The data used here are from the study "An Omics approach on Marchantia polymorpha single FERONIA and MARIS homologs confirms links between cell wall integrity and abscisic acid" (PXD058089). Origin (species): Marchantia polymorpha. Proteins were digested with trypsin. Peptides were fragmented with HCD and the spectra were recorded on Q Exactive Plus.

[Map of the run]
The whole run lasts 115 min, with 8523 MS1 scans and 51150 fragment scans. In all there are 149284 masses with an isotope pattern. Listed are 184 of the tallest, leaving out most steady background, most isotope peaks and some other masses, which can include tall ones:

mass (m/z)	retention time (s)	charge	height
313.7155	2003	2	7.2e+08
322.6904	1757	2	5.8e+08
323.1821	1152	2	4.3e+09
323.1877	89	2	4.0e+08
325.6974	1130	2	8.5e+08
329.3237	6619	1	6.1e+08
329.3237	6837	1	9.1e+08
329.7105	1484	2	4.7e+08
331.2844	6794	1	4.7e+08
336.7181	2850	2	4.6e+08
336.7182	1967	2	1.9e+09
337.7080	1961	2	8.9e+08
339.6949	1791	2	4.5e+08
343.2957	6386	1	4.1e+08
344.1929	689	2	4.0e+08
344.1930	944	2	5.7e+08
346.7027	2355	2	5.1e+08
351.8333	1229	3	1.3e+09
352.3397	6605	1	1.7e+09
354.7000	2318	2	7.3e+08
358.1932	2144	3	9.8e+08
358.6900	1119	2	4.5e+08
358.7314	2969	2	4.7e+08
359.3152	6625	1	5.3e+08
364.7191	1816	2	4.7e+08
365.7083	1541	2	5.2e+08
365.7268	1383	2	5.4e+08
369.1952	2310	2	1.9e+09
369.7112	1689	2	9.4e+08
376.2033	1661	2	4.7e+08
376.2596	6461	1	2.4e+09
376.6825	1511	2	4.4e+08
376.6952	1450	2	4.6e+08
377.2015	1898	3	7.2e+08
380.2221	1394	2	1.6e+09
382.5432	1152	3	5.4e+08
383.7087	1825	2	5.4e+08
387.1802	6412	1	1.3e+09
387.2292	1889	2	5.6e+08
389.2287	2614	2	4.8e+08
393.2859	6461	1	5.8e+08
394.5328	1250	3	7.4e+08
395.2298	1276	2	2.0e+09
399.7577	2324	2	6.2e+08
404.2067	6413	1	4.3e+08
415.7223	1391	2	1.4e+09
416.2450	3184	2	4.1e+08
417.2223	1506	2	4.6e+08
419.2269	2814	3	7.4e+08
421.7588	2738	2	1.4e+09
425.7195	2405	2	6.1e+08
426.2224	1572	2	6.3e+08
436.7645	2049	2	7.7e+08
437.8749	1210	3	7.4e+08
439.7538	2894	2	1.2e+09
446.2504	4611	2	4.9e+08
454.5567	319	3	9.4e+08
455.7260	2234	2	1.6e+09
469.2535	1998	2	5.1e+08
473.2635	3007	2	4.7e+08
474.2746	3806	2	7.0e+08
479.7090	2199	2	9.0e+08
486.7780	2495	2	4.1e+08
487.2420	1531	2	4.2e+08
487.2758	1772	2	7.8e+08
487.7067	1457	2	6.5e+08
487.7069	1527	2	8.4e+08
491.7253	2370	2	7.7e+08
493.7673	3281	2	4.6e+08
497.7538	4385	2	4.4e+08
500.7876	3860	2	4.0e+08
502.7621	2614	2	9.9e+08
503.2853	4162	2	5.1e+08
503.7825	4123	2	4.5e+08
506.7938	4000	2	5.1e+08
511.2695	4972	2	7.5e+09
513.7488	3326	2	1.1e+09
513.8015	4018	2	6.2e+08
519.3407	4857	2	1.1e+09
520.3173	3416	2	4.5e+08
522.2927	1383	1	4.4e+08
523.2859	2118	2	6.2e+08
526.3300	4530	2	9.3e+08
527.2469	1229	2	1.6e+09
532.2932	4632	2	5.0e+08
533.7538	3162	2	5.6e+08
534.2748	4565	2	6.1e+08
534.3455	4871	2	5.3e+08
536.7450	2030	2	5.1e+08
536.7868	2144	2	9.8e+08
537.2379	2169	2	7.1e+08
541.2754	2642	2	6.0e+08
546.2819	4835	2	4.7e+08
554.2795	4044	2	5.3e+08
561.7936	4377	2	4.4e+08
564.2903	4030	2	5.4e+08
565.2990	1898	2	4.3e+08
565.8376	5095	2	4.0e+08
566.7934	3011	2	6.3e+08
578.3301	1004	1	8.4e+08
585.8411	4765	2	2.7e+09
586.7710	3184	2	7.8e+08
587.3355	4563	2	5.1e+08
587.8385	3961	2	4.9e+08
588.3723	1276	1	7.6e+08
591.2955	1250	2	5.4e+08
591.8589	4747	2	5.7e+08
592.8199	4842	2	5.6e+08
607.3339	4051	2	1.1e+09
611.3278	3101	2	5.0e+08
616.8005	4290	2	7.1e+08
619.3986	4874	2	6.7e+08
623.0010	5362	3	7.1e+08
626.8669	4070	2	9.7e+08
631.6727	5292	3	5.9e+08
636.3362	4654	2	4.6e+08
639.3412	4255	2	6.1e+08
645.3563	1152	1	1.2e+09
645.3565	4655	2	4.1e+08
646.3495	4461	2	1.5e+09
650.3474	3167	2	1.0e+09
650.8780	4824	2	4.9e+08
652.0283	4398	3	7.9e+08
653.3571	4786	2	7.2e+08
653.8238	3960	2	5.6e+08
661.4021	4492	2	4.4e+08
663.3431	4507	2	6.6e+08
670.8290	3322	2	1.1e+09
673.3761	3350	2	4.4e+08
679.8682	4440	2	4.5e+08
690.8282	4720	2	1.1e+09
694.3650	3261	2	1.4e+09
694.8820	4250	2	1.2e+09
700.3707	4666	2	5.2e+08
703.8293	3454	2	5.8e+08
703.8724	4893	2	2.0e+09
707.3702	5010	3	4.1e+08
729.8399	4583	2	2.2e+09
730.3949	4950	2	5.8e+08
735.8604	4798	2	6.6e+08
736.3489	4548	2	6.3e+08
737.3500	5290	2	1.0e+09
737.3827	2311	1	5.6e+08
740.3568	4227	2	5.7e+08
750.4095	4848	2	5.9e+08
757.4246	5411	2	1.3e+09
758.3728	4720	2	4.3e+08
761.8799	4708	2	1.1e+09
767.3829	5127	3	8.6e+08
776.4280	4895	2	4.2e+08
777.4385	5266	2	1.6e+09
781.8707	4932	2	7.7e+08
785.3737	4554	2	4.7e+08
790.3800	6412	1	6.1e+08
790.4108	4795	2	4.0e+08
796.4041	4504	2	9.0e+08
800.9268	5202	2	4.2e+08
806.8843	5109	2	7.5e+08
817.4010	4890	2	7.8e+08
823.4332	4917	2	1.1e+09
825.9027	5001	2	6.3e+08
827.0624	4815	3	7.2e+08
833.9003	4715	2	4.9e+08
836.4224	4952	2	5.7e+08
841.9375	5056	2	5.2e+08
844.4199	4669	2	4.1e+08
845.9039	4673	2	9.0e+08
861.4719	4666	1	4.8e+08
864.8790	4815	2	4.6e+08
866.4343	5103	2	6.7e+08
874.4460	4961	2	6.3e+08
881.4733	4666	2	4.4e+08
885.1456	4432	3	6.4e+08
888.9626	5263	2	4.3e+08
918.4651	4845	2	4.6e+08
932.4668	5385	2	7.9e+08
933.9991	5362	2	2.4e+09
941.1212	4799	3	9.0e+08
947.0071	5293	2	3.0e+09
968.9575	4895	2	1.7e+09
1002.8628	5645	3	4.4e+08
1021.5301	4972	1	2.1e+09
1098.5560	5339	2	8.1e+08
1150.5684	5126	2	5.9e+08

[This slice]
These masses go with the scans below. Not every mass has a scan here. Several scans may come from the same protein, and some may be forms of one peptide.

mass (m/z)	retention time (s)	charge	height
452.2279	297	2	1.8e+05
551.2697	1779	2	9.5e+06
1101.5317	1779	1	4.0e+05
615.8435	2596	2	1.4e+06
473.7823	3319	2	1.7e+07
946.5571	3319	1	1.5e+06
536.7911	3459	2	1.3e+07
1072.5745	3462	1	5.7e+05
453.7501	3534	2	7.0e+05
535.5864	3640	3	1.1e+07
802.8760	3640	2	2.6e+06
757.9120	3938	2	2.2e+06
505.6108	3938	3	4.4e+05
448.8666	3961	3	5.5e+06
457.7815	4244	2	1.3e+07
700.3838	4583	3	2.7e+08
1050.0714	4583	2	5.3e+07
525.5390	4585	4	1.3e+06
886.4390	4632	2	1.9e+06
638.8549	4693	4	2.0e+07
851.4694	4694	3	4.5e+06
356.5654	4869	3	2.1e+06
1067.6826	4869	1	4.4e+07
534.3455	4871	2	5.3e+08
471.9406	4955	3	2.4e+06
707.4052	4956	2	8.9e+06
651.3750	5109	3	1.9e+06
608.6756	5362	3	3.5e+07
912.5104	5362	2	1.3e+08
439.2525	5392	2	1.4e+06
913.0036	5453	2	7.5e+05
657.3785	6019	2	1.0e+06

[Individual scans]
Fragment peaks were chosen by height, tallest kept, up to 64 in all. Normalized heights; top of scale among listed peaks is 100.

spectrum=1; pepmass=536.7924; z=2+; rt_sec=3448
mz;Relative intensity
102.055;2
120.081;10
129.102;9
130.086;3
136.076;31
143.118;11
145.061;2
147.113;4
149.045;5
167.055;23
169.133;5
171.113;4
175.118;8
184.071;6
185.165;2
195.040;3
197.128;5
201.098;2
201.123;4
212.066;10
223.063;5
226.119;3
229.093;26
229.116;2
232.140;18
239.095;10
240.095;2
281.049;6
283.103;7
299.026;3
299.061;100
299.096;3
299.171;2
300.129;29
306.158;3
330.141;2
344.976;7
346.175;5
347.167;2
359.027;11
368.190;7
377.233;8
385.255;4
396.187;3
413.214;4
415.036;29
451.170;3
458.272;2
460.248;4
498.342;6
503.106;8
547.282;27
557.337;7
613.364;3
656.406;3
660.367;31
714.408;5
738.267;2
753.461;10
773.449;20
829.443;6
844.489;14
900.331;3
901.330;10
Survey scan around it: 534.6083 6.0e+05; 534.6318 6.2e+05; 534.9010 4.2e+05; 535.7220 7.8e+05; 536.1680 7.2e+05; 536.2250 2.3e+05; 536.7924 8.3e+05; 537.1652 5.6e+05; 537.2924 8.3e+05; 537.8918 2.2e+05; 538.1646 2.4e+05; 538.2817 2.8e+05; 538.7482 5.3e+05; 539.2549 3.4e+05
Suggested sequence: NNALISIDGR
Confidence in the match: confident
Lower-ranked matches: none
From: Dirigent protein (AXG93_3017s1250, A0A176WJ35)
Marked peaks:
mz,ion
175.118,y(1) +R
232.140,y(2) +G
347.167,y(3) +D
460.248,y(4) +I
547.282,y(5) +S
660.367,y(6) +I
773.449,y(7) +L
844.489,y(8) +A
229.093,b(2) +NN
300.129,b(3) +A
413.214,b(4) +L
330.141,y(3)-NH3
212.066,b(2)-NH3
283.103,b(3)-NH3
396.187,b(4)-NH3
201.098,a(2)
299.171,NAL internal

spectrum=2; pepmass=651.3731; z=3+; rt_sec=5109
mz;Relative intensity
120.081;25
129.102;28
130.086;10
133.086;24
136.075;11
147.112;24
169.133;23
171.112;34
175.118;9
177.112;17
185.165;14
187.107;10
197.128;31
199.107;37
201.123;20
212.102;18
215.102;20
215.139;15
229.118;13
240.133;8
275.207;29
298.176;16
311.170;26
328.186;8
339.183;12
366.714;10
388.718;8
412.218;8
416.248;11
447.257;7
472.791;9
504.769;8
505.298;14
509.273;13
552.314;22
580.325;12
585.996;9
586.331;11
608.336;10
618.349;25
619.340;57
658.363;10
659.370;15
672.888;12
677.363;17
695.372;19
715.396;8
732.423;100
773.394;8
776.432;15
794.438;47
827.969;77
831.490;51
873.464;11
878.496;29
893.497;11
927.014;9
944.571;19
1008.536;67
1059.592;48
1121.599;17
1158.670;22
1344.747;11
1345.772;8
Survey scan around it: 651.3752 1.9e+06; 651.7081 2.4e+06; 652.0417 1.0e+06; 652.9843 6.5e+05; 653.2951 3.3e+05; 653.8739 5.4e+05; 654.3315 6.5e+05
Suggested sequence: VPTPNVSVVDLVINTEKK
Confidence in the match: confident
Lower-ranked matches: none
From: Glyceraldehyde-3-phosphate dehydrogenase (AXG93_812s1060, A0A176VZ06)
Marked peaks:
mz,ion
147.112,y(1) +K
275.207,y(2) +K
505.298,y(4) +TE
619.340,y(5) +N
732.423,y(6) +I
366.714,y(6)^2+
831.490,y(7) +V
416.248,y(7)^2+
944.571,y(8) +L
472.791,y(8)^2+
1059.592,y(9) +D
1158.670,y(10) +V
1344.747,y(12) +SV
672.888,y(12)^2+
827.969,y(15)^2+ +PNV
552.314,y(15)^3+
878.496,y(16)^2+ +T
585.996,y(16)^3+
927.014,y(17)^2+ +P
618.349,y(17)^3+
197.128,b(2) +VP
298.176,b(3) +T
509.273,b(5) +PN
608.336,b(6) +V
695.372,b(7) +S
794.438,b(8) +V
893.497,b(9) +V
1008.536,b(10) +D
1121.599,b(11) +L
129.102,y(1)-H2O
130.086,y(1)-NH3
715.396,y(6)-NH3
677.363,b(7)-H2O
776.432,b(8)-H2O
169.133,a(2)
171.112,PT-CO internal
187.107,VS internal
199.107,PT internal
201.123,DL-CO internal
212.102,PN internal
215.102,VD internal
229.118,DL internal
311.170,PNV internal
328.186,VDL internal
412.218,TPNV internal
586.331,y(16)^3+ 13C

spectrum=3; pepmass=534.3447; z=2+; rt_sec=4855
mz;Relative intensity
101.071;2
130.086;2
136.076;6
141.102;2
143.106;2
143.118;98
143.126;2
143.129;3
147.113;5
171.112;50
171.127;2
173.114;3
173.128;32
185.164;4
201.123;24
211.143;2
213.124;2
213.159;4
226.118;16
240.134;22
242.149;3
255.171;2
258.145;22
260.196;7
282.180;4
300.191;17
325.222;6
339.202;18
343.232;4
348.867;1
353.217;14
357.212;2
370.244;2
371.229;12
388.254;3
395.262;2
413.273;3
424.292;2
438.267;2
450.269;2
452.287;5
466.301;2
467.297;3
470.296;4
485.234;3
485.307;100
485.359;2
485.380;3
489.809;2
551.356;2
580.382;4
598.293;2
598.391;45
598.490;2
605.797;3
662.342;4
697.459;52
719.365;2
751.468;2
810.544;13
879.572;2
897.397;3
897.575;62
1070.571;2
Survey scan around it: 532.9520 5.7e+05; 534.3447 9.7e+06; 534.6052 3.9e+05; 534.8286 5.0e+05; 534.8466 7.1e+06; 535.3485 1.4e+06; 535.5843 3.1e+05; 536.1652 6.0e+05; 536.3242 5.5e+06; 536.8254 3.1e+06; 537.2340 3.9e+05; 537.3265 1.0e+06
Suggested sequence: AVSLVLPQLK
Confidence in the match: confident
Lower-ranked matches: none
From: Glyceraldehyde-3-phosphate dehydrogenase (AXG93_812s1060, A0A176VZ06)
Marked peaks:
mz,ion
147.113,y(1) +K
260.196,y(2) +L
388.254,y(3) +Q
485.307,y(4) +P
598.391,y(5) +L
697.459,y(6) +V
810.544,y(7) +L
897.575,y(8) +S
171.112,b(2) +AV
258.145,b(3) +S
371.229,b(4) +L
470.296,b(5) +V
130.086,y(1)-NH3
370.244,y(3)-H2O
467.297,y(4)-H2O
879.572,y(8)-H2O
240.134,b(3)-H2O
353.217,b(4)-H2O
452.287,b(5)-H2O
143.118,a(2)
343.232,a(4)
173.128,SL-CO internal
185.164,LV-CO internal
201.123,SL internal
211.143,LP internal
213.159,LV internal
226.118,PQ internal
242.149,QL internal
282.180,VSL-H2O internal
300.191,VSL internal
339.202,LPQ internal
413.273,SLVL internal
438.267,VLPQ internal
101.071,imm Q

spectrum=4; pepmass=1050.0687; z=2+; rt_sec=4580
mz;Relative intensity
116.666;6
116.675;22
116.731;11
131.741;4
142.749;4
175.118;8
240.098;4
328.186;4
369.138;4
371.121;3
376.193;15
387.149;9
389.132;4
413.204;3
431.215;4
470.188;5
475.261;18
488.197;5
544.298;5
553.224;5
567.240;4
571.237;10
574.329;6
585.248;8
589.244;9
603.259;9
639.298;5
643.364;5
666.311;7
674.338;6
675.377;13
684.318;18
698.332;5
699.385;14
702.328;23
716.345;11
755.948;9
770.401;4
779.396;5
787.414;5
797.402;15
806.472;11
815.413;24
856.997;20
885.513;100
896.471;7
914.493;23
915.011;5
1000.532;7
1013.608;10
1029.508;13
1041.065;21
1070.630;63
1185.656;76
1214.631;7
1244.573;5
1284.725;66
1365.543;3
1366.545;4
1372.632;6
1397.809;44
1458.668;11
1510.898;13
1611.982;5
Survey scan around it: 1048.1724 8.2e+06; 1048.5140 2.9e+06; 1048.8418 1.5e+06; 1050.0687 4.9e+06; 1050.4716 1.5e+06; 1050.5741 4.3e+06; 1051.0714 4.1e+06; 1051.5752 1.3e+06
Suggested sequence: VGDDTTLLVDGKPITVVSNR
Confidence in the match: confident
Lower-ranked matches: none
From: Glyceraldehyde-3-phosphate dehydrogenase (AXG93_812s1060, A0A176VZ06)
Marked peaks:
mz,ion
175.118,y(1) +R
376.193,y(3) +SN
475.261,y(4) +V
574.329,y(5) +V
675.377,y(6) +T
885.513,y(8) +PI
1013.608,y(9) +K
1070.630,y(10) +G
1185.656,y(11) +D
1284.725,y(12) +V
1397.809,y(13) +L
1510.898,y(14) +L
755.948,y(14)^2+
806.472,y(15)^2+ +T
856.997,y(16)^2+ +T
1000.532,y(19)^2+ +GDD
387.149,b(4)
488.197,b(5) +T
589.244,b(6) +T
702.328,b(7) +L
815.413,b(8) +L
1029.508,b(10) +VD
1214.631,b(12) +GK
369.138,b(4)-H2O
470.188,b(5)-H2O
571.237,b(6)-H2O
684.318,b(7)-H2O
797.402,b(8)-H2O
896.471,b(9)-H2O
674.338,a(7)
787.414,a(8)
1041.065,p-H2O^2+
328.186,LVD internal
389.132,GDDT internal
431.215,DTTL internal

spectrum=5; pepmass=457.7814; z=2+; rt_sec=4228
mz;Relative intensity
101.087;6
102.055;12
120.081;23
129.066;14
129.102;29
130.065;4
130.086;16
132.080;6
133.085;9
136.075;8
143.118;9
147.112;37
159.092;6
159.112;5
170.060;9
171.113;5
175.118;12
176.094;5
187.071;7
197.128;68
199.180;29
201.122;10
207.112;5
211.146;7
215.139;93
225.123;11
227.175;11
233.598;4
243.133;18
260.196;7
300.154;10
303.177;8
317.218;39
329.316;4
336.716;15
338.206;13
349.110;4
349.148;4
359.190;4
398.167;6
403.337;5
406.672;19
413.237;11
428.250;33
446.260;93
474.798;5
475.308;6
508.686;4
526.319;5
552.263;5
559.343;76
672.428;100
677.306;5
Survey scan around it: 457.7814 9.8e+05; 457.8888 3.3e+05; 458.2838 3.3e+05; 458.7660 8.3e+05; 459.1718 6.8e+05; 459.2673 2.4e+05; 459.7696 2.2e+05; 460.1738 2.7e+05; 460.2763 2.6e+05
Suggested sequence: EILIEGLK
Confidence in the match: confident
Lower-ranked matches: none
From: Aminotransferase class I/classII large domain-containing protein (AXG93_3253s1180, A0A176WRZ8)
Marked peaks:
mz,ion
147.112,y(1) +K
260.196,y(2) +L
317.218,y(3) +G
446.260,y(4) +E
559.343,y(5) +I
672.428,y(6) +L
336.716,y(6)^2+
243.133,b(2) +EI
129.102,y(1)-H2O
130.086,y(1)-NH3
428.250,y(4)-H2O
225.123,b(2)-H2O
338.206,b(3)-H2O
102.055,a(1)
215.139,a(2)
143.118,GL-CO internal
171.113,GL internal
187.071,EG internal
199.180,IL-CO internal
227.175,IL internal
300.154,IEG internal
413.237,LIEG internal

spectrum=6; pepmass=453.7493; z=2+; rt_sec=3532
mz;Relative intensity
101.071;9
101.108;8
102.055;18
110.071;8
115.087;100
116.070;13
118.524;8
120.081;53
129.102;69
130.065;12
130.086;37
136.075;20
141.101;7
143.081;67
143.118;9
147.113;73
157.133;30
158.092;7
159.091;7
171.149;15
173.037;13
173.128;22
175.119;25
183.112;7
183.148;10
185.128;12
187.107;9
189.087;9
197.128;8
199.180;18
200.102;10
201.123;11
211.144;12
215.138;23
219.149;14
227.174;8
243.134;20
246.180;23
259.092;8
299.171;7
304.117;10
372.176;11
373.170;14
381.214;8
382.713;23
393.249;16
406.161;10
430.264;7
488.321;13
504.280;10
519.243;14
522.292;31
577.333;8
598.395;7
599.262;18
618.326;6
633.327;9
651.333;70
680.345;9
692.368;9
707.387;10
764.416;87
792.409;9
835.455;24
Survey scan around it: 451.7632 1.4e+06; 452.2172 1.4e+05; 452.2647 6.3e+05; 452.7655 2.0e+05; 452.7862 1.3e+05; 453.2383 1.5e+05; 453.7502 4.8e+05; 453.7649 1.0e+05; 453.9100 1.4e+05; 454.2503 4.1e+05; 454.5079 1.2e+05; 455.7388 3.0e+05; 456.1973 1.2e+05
Suggested sequence: AALEEFVK
Confidence in the match: confident
Lower-ranked matches: none
From: DNA-directed RNA polymerase III subunit RPC9 (Mp_4g21850, A0AAF6BCF3)
Marked peaks:
mz,ion
147.113,y(1) +K
246.180,y(2) +V
393.249,y(3) +F
522.292,y(4) +E
651.333,y(5) +E
764.416,y(6) +L
382.713,y(6)^2+
835.455,y(7) +A
143.081,b(2) +AA
129.102,y(1)-H2O
130.086,y(1)-NH3
504.280,y(4)-H2O
633.327,y(5)-H2O
115.087,a(2)
157.133,AL-CO internal
185.128,AL internal
215.138,LE-CO internal
243.134,LE internal
259.092,EE internal
372.176,LEE internal
406.161,EEF internal
519.243,LEEF internal
101.108,imm K
102.055,imm E
120.081,imm F

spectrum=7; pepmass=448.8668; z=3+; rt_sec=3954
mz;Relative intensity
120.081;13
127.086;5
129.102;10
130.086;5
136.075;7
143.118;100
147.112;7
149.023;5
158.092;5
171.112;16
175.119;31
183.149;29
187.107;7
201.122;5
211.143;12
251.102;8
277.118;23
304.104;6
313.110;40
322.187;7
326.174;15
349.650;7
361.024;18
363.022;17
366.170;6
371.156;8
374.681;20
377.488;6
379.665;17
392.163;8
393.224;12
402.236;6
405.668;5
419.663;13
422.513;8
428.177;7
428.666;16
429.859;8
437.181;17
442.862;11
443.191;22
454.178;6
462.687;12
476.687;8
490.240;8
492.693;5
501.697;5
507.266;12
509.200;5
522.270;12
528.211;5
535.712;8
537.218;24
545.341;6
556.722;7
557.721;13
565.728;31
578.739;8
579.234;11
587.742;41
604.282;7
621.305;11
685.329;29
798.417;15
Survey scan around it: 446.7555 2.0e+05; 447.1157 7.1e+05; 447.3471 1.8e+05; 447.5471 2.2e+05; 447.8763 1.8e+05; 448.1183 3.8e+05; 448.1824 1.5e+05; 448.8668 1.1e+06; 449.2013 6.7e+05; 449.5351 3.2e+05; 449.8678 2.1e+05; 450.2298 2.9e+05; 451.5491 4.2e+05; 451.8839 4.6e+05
Suggested sequence: GLTAEDVNNAFR and a calcium ion in place of two protons (+37.947 Da), position not fixed by the fragments
Confidence in the match: fairly confident
Lower-ranked matches: none
From: Glyceraldehyde-3-phosphate dehydrogenase (AXG93_812s1060, A0A176VZ06)
Marked peaks:
mz,ion
175.119,y(1) +R
322.187,y(2) +F
393.224,y(3) +A
507.266,y(4) +N
621.305,y(5) +N
437.181,y(7)^2+ +D(+37.95)V
501.697,y(8)^2+ +E
537.218,y(9)^2+ +A
587.742,y(10)^2+ +T
392.163,y(10)^3+
429.859,y(11)^3+ +L
171.112,b(2) +GL
158.092,y(1)-NH3
490.240,y(4)-NH3
604.282,y(5)-NH3
428.177,y(7)-H2O^2+
428.666,y(7)-NH3^2+
492.693,y(8)-H2O^2+
528.211,y(9)-H2O^2+
578.739,y(10)-H2O^2+
579.234,y(10)-NH3^2+
143.118,a(2)
442.862,p-H2O^3+
443.191,p-NH3^3+
120.081,imm F

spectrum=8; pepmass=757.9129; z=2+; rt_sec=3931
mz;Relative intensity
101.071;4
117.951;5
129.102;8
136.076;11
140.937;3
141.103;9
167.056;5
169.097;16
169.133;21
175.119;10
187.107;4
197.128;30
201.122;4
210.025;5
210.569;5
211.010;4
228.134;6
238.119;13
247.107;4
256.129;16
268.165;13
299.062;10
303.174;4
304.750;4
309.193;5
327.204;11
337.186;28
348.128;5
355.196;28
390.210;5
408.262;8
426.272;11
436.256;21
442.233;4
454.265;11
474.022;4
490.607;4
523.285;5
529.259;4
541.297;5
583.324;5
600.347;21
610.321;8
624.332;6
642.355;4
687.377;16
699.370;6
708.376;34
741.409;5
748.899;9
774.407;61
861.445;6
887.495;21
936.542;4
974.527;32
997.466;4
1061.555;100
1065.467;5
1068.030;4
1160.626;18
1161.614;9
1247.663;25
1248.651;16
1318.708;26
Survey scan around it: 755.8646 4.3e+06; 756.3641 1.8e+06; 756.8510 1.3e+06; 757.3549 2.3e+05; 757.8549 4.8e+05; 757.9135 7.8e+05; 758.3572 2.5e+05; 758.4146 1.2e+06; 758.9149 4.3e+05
Suggested sequence: VPASVSSISSPITNR
Confidence in the match: confident
Lower-ranked matches: none
From: Uncharacterized protein (AXG93_1713s1100, A0A176VQZ3)
Marked peaks:
mz,ion
175.119,y(1) +R
390.210,y(3) +TN
600.347,y(5) +PI
687.377,y(6) +S
774.407,y(7) +S
887.495,y(8) +I
974.527,y(9) +S
1061.555,y(10) +S
1160.626,y(11) +V
1247.663,y(12) +S
624.332,y(12)^2+
708.376,y(14)^2+ +PA
197.128,b(2) +VP
268.165,b(3) +A
355.196,b(4) +S
454.265,b(5) +V
541.297,b(6) +S
741.409,b(8) +SI
583.324,y(5)-NH3
699.370,y(14)-H2O^2+
337.186,b(4)-H2O
436.256,b(5)-H2O
523.285,b(6)-H2O
610.321,b(7)-H2O
169.133,a(2)
327.204,a(4)
426.272,a(5)
748.899,p-H2O^2+
141.103,PA-CO internal
169.097,PA internal
187.107,SV internal
201.122,SI internal
238.119,PAS-H2O internal
256.129,PAS internal
529.259,PASVSS internal

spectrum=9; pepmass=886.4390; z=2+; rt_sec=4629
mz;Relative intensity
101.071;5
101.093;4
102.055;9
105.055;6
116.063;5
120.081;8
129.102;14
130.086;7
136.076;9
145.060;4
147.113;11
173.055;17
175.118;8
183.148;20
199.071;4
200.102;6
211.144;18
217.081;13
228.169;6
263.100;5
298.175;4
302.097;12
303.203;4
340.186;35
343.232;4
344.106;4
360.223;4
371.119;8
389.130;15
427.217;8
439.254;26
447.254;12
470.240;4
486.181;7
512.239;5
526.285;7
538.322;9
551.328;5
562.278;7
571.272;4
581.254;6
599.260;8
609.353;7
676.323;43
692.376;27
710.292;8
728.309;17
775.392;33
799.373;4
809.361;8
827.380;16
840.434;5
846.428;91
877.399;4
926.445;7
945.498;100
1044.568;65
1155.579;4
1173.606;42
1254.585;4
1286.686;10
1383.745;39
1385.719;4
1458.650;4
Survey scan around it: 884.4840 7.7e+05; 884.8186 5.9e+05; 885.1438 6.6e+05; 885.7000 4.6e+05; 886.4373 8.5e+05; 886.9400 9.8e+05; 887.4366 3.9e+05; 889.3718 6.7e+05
Suggested sequence: GDESPLEVVAVNDSGGVK
Confidence in the match: confident
Lower-ranked matches: none
From: Glyceraldehyde-3-phosphate dehydrogenase (AXG93_812s1060, A0A176VZ06)
Marked peaks:
mz,ion
147.113,y(1) +K
303.203,y(3) +GV
360.223,y(4) +G
447.254,y(5) +S
562.278,y(6) +D
676.323,y(7) +N
775.392,y(8) +V
846.428,y(9) +A
945.498,y(10) +V
1044.568,y(11) +V
1173.606,y(12) +E
1286.686,y(13) +L
1383.745,y(14) +P
692.376,y(14)^2+
173.055,b(2) +GD
302.097,b(3) +E
389.130,b(4) +S
486.181,b(5) +P
599.260,b(6) +L
728.309,b(7) +E
827.380,b(8) +V
926.445,b(9) +V
129.102,y(1)-H2O
130.086,y(1)-NH3
228.169,y(2)-H2O
371.119,b(4)-H2O
581.254,b(6)-H2O
710.292,b(7)-H2O
809.361,b(8)-H2O
145.060,a(2)
571.272,a(6)
183.148,PL-CO internal
199.071,ES-H2O internal
211.144,PL internal
217.081,ES internal
298.175,SPL internal
340.186,PLE internal
427.217,ESPL internal
439.254,PLEV internal
538.322,PLEVV internal
102.055,imm E

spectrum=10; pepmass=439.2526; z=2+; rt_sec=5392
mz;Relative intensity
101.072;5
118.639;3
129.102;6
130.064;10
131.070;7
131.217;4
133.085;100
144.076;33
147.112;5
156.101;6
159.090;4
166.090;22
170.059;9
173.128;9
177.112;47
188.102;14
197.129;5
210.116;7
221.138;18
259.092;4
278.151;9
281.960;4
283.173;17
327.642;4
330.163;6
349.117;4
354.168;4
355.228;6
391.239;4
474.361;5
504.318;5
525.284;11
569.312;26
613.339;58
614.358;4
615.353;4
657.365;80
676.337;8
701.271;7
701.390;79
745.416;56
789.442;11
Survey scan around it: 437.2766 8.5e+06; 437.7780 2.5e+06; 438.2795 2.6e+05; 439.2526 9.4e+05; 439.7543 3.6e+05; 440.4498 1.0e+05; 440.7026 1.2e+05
Suggested sequence: not identified

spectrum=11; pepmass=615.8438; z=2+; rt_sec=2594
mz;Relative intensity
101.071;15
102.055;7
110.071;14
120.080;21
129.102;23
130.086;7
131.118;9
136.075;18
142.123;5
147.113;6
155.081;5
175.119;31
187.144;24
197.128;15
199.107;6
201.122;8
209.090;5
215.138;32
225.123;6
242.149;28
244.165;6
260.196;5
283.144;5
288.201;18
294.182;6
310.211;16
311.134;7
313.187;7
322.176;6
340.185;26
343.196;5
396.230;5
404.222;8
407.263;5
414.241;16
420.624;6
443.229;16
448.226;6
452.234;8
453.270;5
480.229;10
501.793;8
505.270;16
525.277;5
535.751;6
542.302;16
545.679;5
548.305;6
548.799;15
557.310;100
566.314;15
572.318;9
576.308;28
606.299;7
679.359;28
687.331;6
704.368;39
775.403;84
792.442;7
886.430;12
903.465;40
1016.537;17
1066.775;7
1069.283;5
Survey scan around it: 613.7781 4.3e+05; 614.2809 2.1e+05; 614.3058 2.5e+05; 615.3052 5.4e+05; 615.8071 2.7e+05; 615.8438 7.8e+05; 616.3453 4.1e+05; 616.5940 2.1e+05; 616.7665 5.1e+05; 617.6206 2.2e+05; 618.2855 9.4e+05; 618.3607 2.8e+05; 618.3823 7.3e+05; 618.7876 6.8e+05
Suggested sequence: LTLQAQATSAAR
Confidence in the match: confident
Lower-ranked matches: none
From: Glyceraldehyde-3-phosphate dehydrogenase (AXG93_812s1060, A0A176VZ06)
Marked peaks:
mz,ion
175.119,y(1) +R
404.222,y(4) +SAA
505.270,y(5) +T
576.308,y(6) +A
704.368,y(7) +Q
775.403,y(8) +A
903.465,y(9) +Q
452.234,y(9)^2+
1016.537,y(10) +L
215.138,b(2) +LT
687.331,y(7)-NH3
886.430,y(9)-NH3
443.229,y(9)-H2O^2+
197.128,b(2)-H2O
310.211,b(3)-H2O
187.144,a(2)
242.149,LQ internal
313.187,LQA internal
343.196,TLQ internal
101.071,imm Q

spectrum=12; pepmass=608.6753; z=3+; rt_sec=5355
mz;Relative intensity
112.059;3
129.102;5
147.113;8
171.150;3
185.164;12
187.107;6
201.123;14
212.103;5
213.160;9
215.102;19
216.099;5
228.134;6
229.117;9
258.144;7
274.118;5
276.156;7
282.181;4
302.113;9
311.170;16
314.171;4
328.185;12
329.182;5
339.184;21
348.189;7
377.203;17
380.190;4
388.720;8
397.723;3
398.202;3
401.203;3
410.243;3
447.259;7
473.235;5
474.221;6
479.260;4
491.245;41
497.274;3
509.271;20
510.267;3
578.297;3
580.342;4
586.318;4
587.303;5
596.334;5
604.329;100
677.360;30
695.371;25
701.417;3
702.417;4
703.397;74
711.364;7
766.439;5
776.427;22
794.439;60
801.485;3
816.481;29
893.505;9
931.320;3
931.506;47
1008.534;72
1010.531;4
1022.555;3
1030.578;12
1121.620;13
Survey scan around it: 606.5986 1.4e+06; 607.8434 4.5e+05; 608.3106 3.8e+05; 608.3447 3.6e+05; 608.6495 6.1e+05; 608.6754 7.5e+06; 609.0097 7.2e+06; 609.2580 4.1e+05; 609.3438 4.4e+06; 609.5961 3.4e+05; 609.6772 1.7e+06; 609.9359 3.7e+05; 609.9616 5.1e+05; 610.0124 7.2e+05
Against scan 2, the neutral mass is about 128.09 Da lighter. Recurring here: that scan's b(5), b(7), b(8), b(9), b(10), b(11) and y(1). Shifted by that mass: that scan's y(4) to 377.203 (y(3) here), y(5) to 491.245 (y(4) here), y(6) to 604.329 (y(5) here), y(7) to 703.397 (y(6) here), y(8) to 816.481 (y(7) here).
Suggested sequence: VPTPNVSVVDLVINTEK
Confidence in the match: confident
Lower-ranked matches: none
From: Glyceraldehyde-3-phosphate dehydrogenase (AXG93_812s1060, A0A176VZ06)
Marked peaks:
mz,ion
147.113,y(1) +K
276.156,y(2) +E
377.203,y(3) +T
491.245,y(4) +N
604.329,y(5) +I
703.397,y(6) +V
816.481,y(7) +L
931.506,y(8) +D
1030.578,y(9) +V
509.271,b(5)
695.371,b(7) +VS
794.439,b(8) +V
893.505,b(9) +V
1008.534,b(10) +D
1121.620,b(11) +L
129.102,y(1)-H2O
258.144,y(2)-H2O
473.235,y(4)-H2O
474.221,y(4)-NH3
586.318,y(5)-H2O
587.303,y(5)-NH3
677.360,b(7)-H2O
776.427,b(8)-H2O
185.164,LV-CO internal
187.107,VS internal
201.123,DL-CO internal
212.103,PN internal
213.160,LV internal
215.102,VD internal
216.099,NT internal
228.134,IN internal
229.117,DL internal
311.170,PNV internal
314.171,VVD internal
328.185,VDL internal
329.182,INT internal
398.202,PNVS internal
401.203,SVVD internal
497.274,PNVSV internal

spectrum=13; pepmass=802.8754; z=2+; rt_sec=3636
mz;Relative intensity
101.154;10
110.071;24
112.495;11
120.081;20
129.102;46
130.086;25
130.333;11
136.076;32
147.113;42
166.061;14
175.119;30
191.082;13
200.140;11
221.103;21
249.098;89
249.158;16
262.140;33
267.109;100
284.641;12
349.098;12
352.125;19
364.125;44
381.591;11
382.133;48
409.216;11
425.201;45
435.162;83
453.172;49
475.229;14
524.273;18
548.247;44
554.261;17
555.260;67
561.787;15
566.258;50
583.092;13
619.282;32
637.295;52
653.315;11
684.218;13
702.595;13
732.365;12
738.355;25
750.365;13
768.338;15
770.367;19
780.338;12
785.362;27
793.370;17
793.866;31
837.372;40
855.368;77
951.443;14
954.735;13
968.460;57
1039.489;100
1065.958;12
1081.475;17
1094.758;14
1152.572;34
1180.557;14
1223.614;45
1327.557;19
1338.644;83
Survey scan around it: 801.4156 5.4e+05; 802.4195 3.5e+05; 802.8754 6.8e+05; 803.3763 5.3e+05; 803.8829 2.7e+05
Suggested sequence: EHDALAISDEVYDK
Confidence in the match: confident
Lower-ranked matches: none
From: Aminotransferase class I/classII large domain-containing protein (AXG93_3253s1180, A0A176WRZ8)
Marked peaks:
mz,ion
147.113,y(1) +K
262.140,y(2) +D
425.201,y(3) +Y
524.273,y(4) +V
653.315,y(5) +E
768.338,y(6) +D
855.368,y(7) +S
968.460,y(8) +I
1039.489,y(9) +A
1152.572,y(10) +L
1223.614,y(11) +A
1338.644,y(12) +D
738.355,y(13)^2+ +H
267.109,b(2) +EH
382.133,b(3) +D
453.172,b(4) +A
566.258,b(5) +L
637.295,b(6) +A
750.365,b(7) +I
1081.475,b(10) +SDE
1180.557,b(11) +V
129.102,y(1)-H2O
130.086,y(1)-NH3
837.372,y(7)-H2O
951.443,y(8)-NH3
249.098,b(2)-H2O
364.125,b(3)-H2O
435.162,b(4)-H2O
548.247,b(5)-H2O
619.282,b(6)-H2O
732.365,b(7)-H2O
793.866,p-H2O^2+
110.071,imm H
136.076,imm Y

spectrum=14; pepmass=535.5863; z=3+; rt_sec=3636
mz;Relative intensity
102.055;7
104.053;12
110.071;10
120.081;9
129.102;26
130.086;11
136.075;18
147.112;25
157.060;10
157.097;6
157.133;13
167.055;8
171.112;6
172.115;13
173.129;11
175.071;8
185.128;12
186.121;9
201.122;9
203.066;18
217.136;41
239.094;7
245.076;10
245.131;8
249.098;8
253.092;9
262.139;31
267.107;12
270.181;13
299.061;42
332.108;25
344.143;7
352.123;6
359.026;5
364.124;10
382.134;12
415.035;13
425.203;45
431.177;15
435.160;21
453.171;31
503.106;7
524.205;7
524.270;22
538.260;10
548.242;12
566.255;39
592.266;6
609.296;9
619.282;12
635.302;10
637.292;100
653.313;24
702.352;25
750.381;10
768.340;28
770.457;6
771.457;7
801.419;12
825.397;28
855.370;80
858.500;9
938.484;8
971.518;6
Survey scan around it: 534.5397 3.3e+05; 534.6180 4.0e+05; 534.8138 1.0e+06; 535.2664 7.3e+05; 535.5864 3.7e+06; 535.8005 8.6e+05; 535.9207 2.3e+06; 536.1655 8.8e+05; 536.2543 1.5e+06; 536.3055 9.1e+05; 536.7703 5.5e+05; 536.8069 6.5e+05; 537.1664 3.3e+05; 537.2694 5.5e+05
The same neutral mass as scan 13, in a different charge state and at about the same time. Recurring here: that scan's b(7), y(1), y(2), y(3), y(4), y(5), y(6) and y(7).
Suggested sequence: EHDALAISDEVYDK
Confidence in the match: confident
Lower-ranked matches: none
From: Aminotransferase class I/classII large domain-containing protein (AXG93_3253s1180, A0A176WRZ8)
Marked peaks:
mz,ion
147.112,y(1) +K
262.139,y(2) +D
425.203,y(3) +Y
524.270,y(4) +V
653.313,y(5) +E
768.340,y(6) +D
855.370,y(7) +S
267.107,b(2) +EH
382.134,b(3) +D
453.171,b(4) +A
566.255,b(5) +L
637.292,b(6) +A
750.381,b(7) +I
129.102,y(1)-H2O
130.086,y(1)-NH3
635.302,y(5)-H2O
249.098,b(2)-H2O
364.124,b(3)-H2O
435.160,b(4)-H2O
548.242,b(5)-H2O
619.282,b(6)-H2O
102.055,a(1)
538.260,a(5)
609.296,a(6)
157.133,AL-CO internal
173.129,IS-CO internal
175.071,SD-CO internal
185.128,AL internal
201.122,IS internal
203.066,SD internal
245.076,DE internal
253.092,HD internal
332.108,SDE internal
344.143,DEV internal
431.177,SDEV internal
110.071,imm H
136.075,imm Y
Probably co-isolated: VGLVGDLANGR [z=2] - b(2) 157.097, b(3) 270.181, y(7) 702.352, y(8) 801.419, y(10) 971.518

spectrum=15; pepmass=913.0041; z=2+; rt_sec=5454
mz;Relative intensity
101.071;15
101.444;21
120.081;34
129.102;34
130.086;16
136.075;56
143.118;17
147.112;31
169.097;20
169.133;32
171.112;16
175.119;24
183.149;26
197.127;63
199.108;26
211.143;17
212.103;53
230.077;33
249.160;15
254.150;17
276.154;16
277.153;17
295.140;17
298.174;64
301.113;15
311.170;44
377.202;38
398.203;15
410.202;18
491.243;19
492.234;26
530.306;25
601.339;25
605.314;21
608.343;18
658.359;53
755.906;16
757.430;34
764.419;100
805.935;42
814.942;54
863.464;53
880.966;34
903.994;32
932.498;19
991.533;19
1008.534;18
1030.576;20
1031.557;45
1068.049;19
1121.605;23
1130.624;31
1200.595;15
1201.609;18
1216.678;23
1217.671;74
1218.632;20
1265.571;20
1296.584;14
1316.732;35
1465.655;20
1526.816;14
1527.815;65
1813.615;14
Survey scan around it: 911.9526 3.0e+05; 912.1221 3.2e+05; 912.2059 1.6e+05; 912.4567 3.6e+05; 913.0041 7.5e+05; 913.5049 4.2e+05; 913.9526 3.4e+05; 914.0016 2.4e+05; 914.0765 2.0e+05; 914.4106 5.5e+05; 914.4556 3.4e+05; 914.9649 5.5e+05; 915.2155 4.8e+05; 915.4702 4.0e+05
Against scan 12, the neutral mass is about 0.99 Da heavier. Recurring here: that scan's b(10), b(11), y(1), y(2) and y(3). Moved by the same mass: scan 12's y(4) to 492.234, y(5) to 605.314, y(8) to 932.498, y(9) to 1031.557.
Suggested sequence: VPTPNVSVVDLVIN(+0.98)TEK
Confidence in the match: fairly confident
Lower-ranked matches: none
From: Glyceraldehyde-3-phosphate dehydrogenase (AXG93_812s1060, A0A176VZ06)
Marked peaks:
mz,ion
147.112,y(1) +K
276.154,y(2) +E
377.202,y(3) +T
492.234,y(4) +N(+0.98)
605.314,y(5) +I
932.498,y(8) +DLV
1031.557,y(9) +V
1130.624,y(10) +V
1217.671,y(11) +S
1316.732,y(12) +V
1527.815,y(14) +PN
764.419,y(14)^2+
814.942,y(15)^2+ +T
863.464,y(16)^2+ +P
197.127,b(2) +VP
298.174,b(3) +T
608.343,b(6) +PNV
1008.534,b(10)
1121.605,b(11) +L
129.102,y(1)-H2O
130.086,y(1)-NH3
755.906,y(14)-NH3^2+
805.935,y(15)-H2O^2+
169.133,a(2)
903.994,p-H2O^2+
171.112,PT-CO internal
199.108,PT internal
212.103,PN internal
311.170,PNV internal
398.203,PNVS internal
410.202,PTPN internal

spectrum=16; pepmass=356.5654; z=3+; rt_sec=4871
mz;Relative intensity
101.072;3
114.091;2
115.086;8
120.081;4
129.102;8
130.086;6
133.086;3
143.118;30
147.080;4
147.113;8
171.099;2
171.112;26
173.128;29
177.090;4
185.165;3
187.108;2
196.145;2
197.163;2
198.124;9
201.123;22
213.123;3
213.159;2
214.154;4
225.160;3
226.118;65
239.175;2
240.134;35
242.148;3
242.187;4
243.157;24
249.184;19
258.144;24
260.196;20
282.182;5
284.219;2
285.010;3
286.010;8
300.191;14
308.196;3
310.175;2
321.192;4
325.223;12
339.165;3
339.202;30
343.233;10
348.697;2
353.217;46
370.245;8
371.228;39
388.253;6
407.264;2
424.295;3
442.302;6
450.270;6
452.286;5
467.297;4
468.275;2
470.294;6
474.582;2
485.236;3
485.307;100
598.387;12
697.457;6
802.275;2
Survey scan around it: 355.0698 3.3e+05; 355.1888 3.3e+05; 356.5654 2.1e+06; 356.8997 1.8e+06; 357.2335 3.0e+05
Same neutral mass as scan 3, in a different charge state and at about the same time. The peaks in common include scan 3's b(4), b(5), y(1), y(2), y(3), y(4), y(5) and y(6).
Suggested sequence: AVSLVLPQLK
Confidence in the match: confident
Lower-ranked matches: none
From: Glyceraldehyde-3-phosphate dehydrogenase (AXG93_812s1060, A0A176VZ06)
Marked peaks:
mz,ion
147.113,y(1) +K
260.196,y(2) +L
388.253,y(3) +Q
485.307,y(4) +P
243.157,y(4)^2+
598.387,y(5) +L
697.457,y(6) +V
171.112,b(2) +AV
258.144,b(3) +S
371.228,b(4) +L
470.294,b(5) +V
129.102,y(1)-H2O
130.086,y(1)-NH3
242.187,y(2)-H2O
370.245,y(3)-H2O
467.297,y(4)-H2O
468.275,y(4)-NH3
240.134,b(3)-H2O
353.217,b(4)-H2O
452.286,b(5)-H2O
143.118,a(2)
343.233,a(4)
442.302,a(5)
173.128,SL-CO internal
185.165,LV-CO internal
187.108,VS internal
198.124,PQ-CO internal
201.123,SL internal
213.159,LV internal
214.154,QL-CO internal
226.118,PQ internal
242.148,QL internal
282.182,VSL-H2O internal
300.191,VSL internal
339.202,LPQ internal
101.072,imm Q

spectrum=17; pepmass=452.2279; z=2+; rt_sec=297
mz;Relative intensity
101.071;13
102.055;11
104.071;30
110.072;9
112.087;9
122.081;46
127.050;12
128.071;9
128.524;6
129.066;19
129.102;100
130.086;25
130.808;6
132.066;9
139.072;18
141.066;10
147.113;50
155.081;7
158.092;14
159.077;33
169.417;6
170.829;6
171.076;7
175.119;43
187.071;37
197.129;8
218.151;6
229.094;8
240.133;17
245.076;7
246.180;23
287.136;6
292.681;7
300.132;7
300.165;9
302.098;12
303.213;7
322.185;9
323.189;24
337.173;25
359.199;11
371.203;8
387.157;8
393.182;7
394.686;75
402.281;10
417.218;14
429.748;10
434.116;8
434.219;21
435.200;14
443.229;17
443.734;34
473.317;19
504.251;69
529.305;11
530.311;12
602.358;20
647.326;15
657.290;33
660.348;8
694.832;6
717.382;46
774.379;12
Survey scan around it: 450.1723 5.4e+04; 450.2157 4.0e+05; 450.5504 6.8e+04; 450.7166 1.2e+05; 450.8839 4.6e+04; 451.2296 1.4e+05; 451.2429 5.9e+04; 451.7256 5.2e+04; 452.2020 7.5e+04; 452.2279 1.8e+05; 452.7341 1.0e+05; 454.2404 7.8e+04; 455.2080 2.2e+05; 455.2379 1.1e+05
Suggested sequence: DADEAVRK
Confidence in the match: fairly confident
Lower-ranked matches: none
From: Uncharacterized protein (AXG93_1713s1100, A0A176VQZ3)
Marked peaks:
mz,ion
147.113,y(1) +K
303.213,y(2) +R
402.281,y(3) +V
473.317,y(4) +A
602.358,y(5) +E
717.382,y(6) +D
359.199,y(6)^2+
187.071,b(2) +DA
302.098,b(3) +D
129.102,y(1)-H2O
130.086,y(1)-NH3
292.681,y(5)-H2O^2+
159.077,a(2)
443.229,p-H2O^2+
102.055,imm E
112.087,imm R-NH3

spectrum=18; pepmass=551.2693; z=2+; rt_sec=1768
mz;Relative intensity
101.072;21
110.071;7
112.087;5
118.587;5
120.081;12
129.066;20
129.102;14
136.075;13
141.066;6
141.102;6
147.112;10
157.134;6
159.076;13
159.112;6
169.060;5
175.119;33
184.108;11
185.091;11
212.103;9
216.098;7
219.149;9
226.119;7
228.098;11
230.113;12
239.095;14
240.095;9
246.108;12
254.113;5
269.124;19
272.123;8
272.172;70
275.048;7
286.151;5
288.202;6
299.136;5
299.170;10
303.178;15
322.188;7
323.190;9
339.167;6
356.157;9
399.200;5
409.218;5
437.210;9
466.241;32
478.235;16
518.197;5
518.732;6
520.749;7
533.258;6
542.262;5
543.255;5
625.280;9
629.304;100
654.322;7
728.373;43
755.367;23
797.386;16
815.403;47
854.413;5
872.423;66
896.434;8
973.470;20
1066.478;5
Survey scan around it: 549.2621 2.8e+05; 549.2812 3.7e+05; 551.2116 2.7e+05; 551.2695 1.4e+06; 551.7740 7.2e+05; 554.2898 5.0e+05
Suggested sequence: GATGSVYYQR
Confidence in the match: confident
Lower-ranked matches: none
From: Dirigent protein (AXG93_3017s1250, A0A176WJ35)
Marked peaks:
mz,ion
175.119,y(1) +R
303.178,y(2) +Q
466.241,y(3) +Y
629.304,y(4) +Y
728.373,y(5) +V
815.403,y(6) +S
872.423,y(7) +G
973.470,y(8) +T
129.066,b(2) +GA
230.113,b(3) +T
286.151,y(2)-NH3
797.386,y(6)-H2O
399.200,y(6)-H2O^2+
854.413,y(7)-H2O
478.235,y(8)-H2O^2+
212.103,b(3)-H2O
269.124,b(4)-H2O
356.157,b(5)-H2O
101.072,a(2)
542.262,p-H2O^2+
141.066,TG-H2O internal
159.076,TG internal
228.098,TGS-H2O internal
246.108,TGS internal
112.087,imm R-NH3
136.075,imm Y

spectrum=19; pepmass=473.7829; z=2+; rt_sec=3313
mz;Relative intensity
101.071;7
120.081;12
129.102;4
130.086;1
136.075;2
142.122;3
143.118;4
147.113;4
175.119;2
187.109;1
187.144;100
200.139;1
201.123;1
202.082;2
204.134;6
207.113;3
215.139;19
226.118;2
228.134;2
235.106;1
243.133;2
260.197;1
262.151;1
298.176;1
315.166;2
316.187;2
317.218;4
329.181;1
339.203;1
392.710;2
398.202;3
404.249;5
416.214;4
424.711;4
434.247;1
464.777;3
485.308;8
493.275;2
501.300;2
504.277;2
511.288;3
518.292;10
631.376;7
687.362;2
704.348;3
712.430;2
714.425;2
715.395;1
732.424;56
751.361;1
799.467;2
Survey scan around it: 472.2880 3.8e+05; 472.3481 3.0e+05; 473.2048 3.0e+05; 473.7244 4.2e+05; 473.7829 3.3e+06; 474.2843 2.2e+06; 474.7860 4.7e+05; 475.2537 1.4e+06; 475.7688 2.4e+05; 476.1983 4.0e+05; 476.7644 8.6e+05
Suggested sequence: TITLNSLGK
Confidence in the match: confident
Lower-ranked matches: none
From: Aminotransferase class I/classII large domain-containing protein (AXG93_3253s1180, A0A176WRZ8)
Marked peaks:
mz,ion
147.113,y(1) +K
204.134,y(2) +G
317.218,y(3) +L
404.249,y(4) +S
518.292,y(5) +N
631.376,y(6) +L
732.424,y(7) +T
215.139,b(2) +TI
316.187,b(3) +T
129.102,y(1)-H2O
130.086,y(1)-NH3
187.109,y(2)-NH3
715.395,y(7)-NH3
298.176,b(3)-H2O
187.144,a(2)
464.777,p-H2O^2+
200.139,LN-CO internal
201.123,SL internal
202.082,NS internal
228.134,LN internal
315.166,LNS internal
329.181,TLN internal
416.214,TLNS internal

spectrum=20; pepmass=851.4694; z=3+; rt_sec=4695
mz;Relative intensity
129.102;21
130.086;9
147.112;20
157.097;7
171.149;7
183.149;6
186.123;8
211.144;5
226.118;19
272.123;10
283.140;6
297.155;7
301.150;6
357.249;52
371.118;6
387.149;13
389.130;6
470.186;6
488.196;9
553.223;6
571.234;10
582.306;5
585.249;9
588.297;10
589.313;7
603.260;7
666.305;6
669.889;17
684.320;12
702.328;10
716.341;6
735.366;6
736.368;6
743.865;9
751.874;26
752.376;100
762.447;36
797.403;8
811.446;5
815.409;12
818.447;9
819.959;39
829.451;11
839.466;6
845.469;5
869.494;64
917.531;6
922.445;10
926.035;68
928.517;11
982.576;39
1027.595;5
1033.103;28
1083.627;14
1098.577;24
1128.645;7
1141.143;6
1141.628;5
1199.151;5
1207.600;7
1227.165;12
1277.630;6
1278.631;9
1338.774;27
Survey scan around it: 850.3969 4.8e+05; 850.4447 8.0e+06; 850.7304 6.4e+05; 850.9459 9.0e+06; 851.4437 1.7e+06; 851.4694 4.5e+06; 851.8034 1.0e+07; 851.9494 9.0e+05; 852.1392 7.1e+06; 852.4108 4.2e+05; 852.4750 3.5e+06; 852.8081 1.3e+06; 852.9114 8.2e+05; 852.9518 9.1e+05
Relative to scan 4, the neutral mass is about 453.26 Da heavier. The peaks in common include that scan's b(4), b(5), b(7) and b(8). Shifted by that mass, divided by the ion's charge: that scan's y(3) to 829.451 (y(7) here), y(4) to 928.517 (y(8) here), y(5) to 1027.595 (y(9) here), y(8) to 1338.774 (y(12) here), y(14)^2+ to 982.576 (y(18)^2+ here).
Suggested sequence: VGDDTTLLVDGKPITVVSNRDPLK
Confidence in the match: confident
Lower-ranked matches: none
From: Glyceraldehyde-3-phosphate dehydrogenase (AXG93_812s1060, A0A176VZ06)
Marked peaks:
mz,ion
147.112,y(1) +K
357.249,y(3) +PL
829.451,y(7)
928.517,y(8) +V
1027.595,y(9) +V
1338.774,y(12) +PIT
669.889,y(12)^2+
762.447,y(14)^2+ +GK
819.959,y(15)^2+ +D
869.494,y(16)^2+ +V
926.035,y(17)^2+ +L
982.576,y(18)^2+ +L
1033.103,y(19)^2+ +T
1083.627,y(20)^2+ +T
1141.143,y(21)^2+ +D
1227.165,y(23)^2+ +GD
818.447,y(23)^3+
157.097,b(2) +VG
272.123,b(3) +D
387.149,b(4) +D
488.196,b(5) +T
702.328,b(7) +TL
815.409,b(8) +L
1098.577,b(21)^2+
130.086,y(1)-NH3
811.446,y(7)-H2O
917.531,y(17)-NH3^2+
470.186,b(5)-H2O
571.234,b(6)-H2O
684.320,b(7)-H2O
797.403,b(8)-H2O
129.102,a(2)
845.469,p-H2O^3+
183.149,PI-CO internal
186.123,GK internal
211.144,PI internal
301.150,DGK internal
389.130,GDDT internal

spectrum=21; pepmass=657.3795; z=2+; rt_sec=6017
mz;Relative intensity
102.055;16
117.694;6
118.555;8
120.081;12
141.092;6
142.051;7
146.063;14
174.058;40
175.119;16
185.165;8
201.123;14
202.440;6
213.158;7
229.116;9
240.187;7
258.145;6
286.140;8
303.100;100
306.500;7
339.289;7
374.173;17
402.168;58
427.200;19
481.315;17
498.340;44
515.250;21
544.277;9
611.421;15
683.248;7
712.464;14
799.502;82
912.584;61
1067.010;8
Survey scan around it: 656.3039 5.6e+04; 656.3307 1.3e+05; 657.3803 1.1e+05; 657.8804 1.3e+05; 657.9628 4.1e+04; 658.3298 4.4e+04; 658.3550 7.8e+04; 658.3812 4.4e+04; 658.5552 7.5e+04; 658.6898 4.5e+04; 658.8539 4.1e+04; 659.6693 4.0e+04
Suggested sequence: (+42.01)-MEVLSTIPILR
Confidence in the match: confident
Lower-ranked matches: none
From: Bleomycin resistance protein (Mp_5g10450, A0AAF6BGY3)
Marked peaks:
mz,ion
175.119,y(1) +R
498.340,y(4) +PIL
611.421,y(5) +I
712.464,y(6) +T
799.502,y(7) +S
912.584,y(8) +L
174.058,b(1) +(+42.01)-M
303.100,b(2) +E
402.168,b(3) +V
515.250,b(4) +L
481.315,y(4)-NH3
146.063,a(1)
374.173,a(3)
185.165,VL-CO internal
201.123,LS internal
213.158,VL internal
229.116,EV internal
102.055,imm E

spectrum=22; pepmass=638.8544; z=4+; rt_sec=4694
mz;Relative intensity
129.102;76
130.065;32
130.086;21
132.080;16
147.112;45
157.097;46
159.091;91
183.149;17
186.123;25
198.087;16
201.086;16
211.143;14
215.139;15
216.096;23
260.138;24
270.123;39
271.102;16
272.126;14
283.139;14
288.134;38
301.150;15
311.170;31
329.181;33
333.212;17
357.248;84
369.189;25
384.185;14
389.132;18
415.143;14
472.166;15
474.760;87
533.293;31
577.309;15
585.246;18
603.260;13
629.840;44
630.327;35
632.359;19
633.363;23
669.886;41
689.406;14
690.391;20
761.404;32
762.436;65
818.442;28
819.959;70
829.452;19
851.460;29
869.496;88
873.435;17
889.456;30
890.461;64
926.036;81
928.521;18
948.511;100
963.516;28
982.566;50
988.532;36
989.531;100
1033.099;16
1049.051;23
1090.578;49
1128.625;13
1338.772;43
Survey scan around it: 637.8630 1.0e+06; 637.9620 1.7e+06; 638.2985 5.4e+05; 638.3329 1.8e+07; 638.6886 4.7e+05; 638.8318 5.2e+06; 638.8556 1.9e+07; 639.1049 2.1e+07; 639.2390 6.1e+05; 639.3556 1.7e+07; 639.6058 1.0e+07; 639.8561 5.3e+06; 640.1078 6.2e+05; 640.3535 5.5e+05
The same neutral mass as scan 20, at another charge and at about the same time. Shared peaks include scan 20's y(12)^2+, y(14)^2+, y(15)^2+, y(16)^2+, y(17)^2+, y(18)^2+, y(19)^2+ and y(23)^3+.
Suggested sequence: VGDDTTLLVDGKPITVVSNRDPLK
Confidence in the match: confident
Lower-ranked matches: none
From: Glyceraldehyde-3-phosphate dehydrogenase (AXG93_812s1060, A0A176VZ06)
Marked peaks:
mz,ion
147.112,y(1) +K
357.248,y(3) +PL
829.452,y(7)
928.521,y(8) +V
1128.625,y(10) +TV
1338.772,y(12) +PI
669.886,y(12)^2+
762.436,y(14)^2+ +GK
819.959,y(15)^2+ +D
869.496,y(16)^2+ +V
926.036,y(17)^2+ +L
982.566,y(18)^2+ +L
1033.099,y(19)^2+ +T
818.442,y(23)^3+
157.097,b(2) +VG
272.126,b(3) +D
130.086,y(1)-NH3
129.102,a(2)
851.460,p^3+
301.150,DGK internal
369.189,RDP internal
389.132,GDDT internal
Probably co-isolated: WTVQEVAESVK [z=2] - b(2) 288.134, y(3) 333.212, y(5) 533.293, y(6) 632.359, y(7) 761.404, y(8) 889.456, y(9) 988.532

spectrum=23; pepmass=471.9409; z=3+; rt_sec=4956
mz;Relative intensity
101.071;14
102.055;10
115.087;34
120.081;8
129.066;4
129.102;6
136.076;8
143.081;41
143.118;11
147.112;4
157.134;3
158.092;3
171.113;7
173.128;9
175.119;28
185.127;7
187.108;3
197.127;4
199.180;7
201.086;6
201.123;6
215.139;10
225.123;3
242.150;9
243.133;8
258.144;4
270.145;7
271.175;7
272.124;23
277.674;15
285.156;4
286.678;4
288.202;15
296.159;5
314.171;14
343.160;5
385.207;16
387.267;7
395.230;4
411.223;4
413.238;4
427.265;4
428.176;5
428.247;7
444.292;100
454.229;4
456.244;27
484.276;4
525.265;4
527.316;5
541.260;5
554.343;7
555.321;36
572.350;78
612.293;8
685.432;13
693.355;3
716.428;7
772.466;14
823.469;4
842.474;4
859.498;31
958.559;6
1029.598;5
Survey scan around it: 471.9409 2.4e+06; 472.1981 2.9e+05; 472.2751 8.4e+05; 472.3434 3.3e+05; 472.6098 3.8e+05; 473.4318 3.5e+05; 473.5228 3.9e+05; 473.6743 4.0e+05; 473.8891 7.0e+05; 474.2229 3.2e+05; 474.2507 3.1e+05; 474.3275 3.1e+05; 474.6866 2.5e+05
Suggested sequence: AAELAVSSLQGVLR
Confidence in the match: confident
Lower-ranked matches: none
From: pyridoxal kinase (AXG93_1130s1260, A0A176VHI0)
Marked peaks:
mz,ion
175.119,y(1) +R
288.202,y(2) +L
387.267,y(3) +V
444.292,y(4) +G
572.350,y(5) +Q
286.678,y(5)^2+
685.432,y(6) +L
772.466,y(7) +S
859.498,y(8) +S
958.559,y(9) +V
1029.598,y(10) +A
143.081,b(2) +AA
272.124,b(3) +E
385.207,b(4) +L
456.244,b(5) +A
158.092,y(1)-NH3
271.175,y(2)-NH3
427.265,y(4)-NH3
115.087,a(2)
428.247,a(5)
143.118,AV-CO internal
157.134,LA-CO internal
171.113,AV internal
173.128,SL-CO internal
185.127,LA internal
187.108,VS internal
201.086,AE internal
201.123,SL internal
215.139,EL-CO internal
225.123,EL-H2O internal
242.150,LQ internal
243.133,EL internal
258.144,AVS internal
285.156,QGV internal
296.159,AEL-H2O internal
314.171,AEL internal
413.238,ELAV internal
101.071,imm Q
102.055,imm E

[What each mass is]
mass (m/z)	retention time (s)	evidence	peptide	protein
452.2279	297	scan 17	DADEAVRK	Uncharacterized protein (A0A176VQZ3)
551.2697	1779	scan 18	GATGSVYYQR	Dirigent protein (A0A176WJ35)
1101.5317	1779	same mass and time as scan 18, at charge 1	GATGSVYYQR	Dirigent protein (A0A176WJ35)
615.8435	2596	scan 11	LTLQAQATSAAR	Glyceraldehyde-3-phosphate dehydrogenase (A0A176VZ06)
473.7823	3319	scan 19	TITLNSLGK	Aminotransferase class I/classII large domain-containing protein (A0A176WRZ8)
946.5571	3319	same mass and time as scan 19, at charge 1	TITLNSLGK	Aminotransferase class I/classII large domain-containing protein (A0A176WRZ8)
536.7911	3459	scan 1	NNALISIDGR	Dirigent protein (A0A176WJ35)
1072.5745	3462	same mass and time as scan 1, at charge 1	NNALISIDGR	Dirigent protein (A0A176WJ35)
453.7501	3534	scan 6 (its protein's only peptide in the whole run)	AALEEFVK	DNA-directed RNA polymerase III subunit RPC9 (A0AAF6BCF3) (rests on one peptide)
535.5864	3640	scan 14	EHDALAISDEVYDK	Aminotransferase class I/classII large domain-containing protein (A0A176WRZ8)
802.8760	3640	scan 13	EHDALAISDEVYDK	Aminotransferase class I/classII large domain-containing protein (A0A176WRZ8)
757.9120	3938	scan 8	VPASVSSISSPITNR	Uncharacterized protein (A0A176VQZ3)
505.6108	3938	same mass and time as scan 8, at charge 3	VPASVSSISSPITNR	Uncharacterized protein (A0A176VQZ3)
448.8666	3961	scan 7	GLTAEDVNNAFR + a calcium ion in place of two protons (+37.947 Da) (site open)	Glyceraldehyde-3-phosphate dehydrogenase (A0A176VZ06)
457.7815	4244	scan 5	EILIEGLK	Aminotransferase class I/classII large domain-containing protein (A0A176WRZ8)
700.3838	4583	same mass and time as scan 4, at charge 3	VGDDTTLLVDGKPITVVSNR	Glyceraldehyde-3-phosphate dehydrogenase (A0A176VZ06)
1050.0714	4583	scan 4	VGDDTTLLVDGKPITVVSNR	Glyceraldehyde-3-phosphate dehydrogenase (A0A176VZ06)
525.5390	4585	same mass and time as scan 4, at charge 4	VGDDTTLLVDGKPITVVSNR	Glyceraldehyde-3-phosphate dehydrogenase (A0A176VZ06)
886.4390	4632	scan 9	GDESPLEVVAVNDSGGVK	Glyceraldehyde-3-phosphate dehydrogenase (A0A176VZ06)
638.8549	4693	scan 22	VGDDTTLLVDGKPITVVSNRDPLK	Glyceraldehyde-3-phosphate dehydrogenase (A0A176VZ06)
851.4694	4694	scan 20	VGDDTTLLVDGKPITVVSNRDPLK	Glyceraldehyde-3-phosphate dehydrogenase (A0A176VZ06)
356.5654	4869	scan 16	AVSLVLPQLK	Glyceraldehyde-3-phosphate dehydrogenase (A0A176VZ06)
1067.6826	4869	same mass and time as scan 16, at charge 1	AVSLVLPQLK	Glyceraldehyde-3-phosphate dehydrogenase (A0A176VZ06)
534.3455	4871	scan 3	AVSLVLPQLK	Glyceraldehyde-3-phosphate dehydrogenase (A0A176VZ06)
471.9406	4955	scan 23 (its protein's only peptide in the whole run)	AAELAVSSLQGVLR	pyridoxal kinase (A0A176VHI0) (rests on one peptide)
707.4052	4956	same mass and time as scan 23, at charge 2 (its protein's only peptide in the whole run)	AAELAVSSLQGVLR	pyridoxal kinase (A0A176VHI0) (rests on one peptide)
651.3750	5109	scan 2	VPTPNVSVVDLVINTEKK	Glyceraldehyde-3-phosphate dehydrogenase (A0A176VZ06)
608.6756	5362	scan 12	VPTPNVSVVDLVINTEK	Glyceraldehyde-3-phosphate dehydrogenase (A0A176VZ06)
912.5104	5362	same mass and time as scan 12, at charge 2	VPTPNVSVVDLVINTEK	Glyceraldehyde-3-phosphate dehydrogenase (A0A176VZ06)
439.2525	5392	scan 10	unassigned	-
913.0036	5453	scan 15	VPTPNVSVVDLVIN(+0.98)TEK	Glyceraldehyde-3-phosphate dehydrogenase (A0A176VZ06)
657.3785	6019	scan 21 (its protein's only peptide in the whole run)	(+42.01)-MEVLSTIPILR	Bleomycin resistance protein (A0AAF6BGY3) (rests on one peptide)

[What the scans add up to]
- Scans 1 and 18: 2 peptides of Dirigent protein (AXG93_3017s1250, A0A176WJ35). These scans cover residues 61-70 and 140-149 of its 178 residues.
- Scans 2, 3, 4, 7, 9, 11, 12, 15, 16, 20 and 22: 8 peptides of Glyceraldehyde-3-phosphate dehydrogenase (AXG93_812s1060, A0A176VZ06). These scans cover residues 15-26, 113-130, 151-174, 308-317 and 327-356 of its 457 residues.
- Scans 5, 13, 14 and 19: 3 peptides of Aminotransferase class I/classII large domain-containing protein (AXG93_3253s1180, A0A176WRZ8). These scans cover residues 281-294, 314-322 and 386-393 of its 482 residues.
- Scans 8 and 17: 2 peptides of Uncharacterized protein (AXG93_1713s1100, A0A176VQZ3). These scans cover residues 1088-1095 and 1374-1388 of its 1536 residues.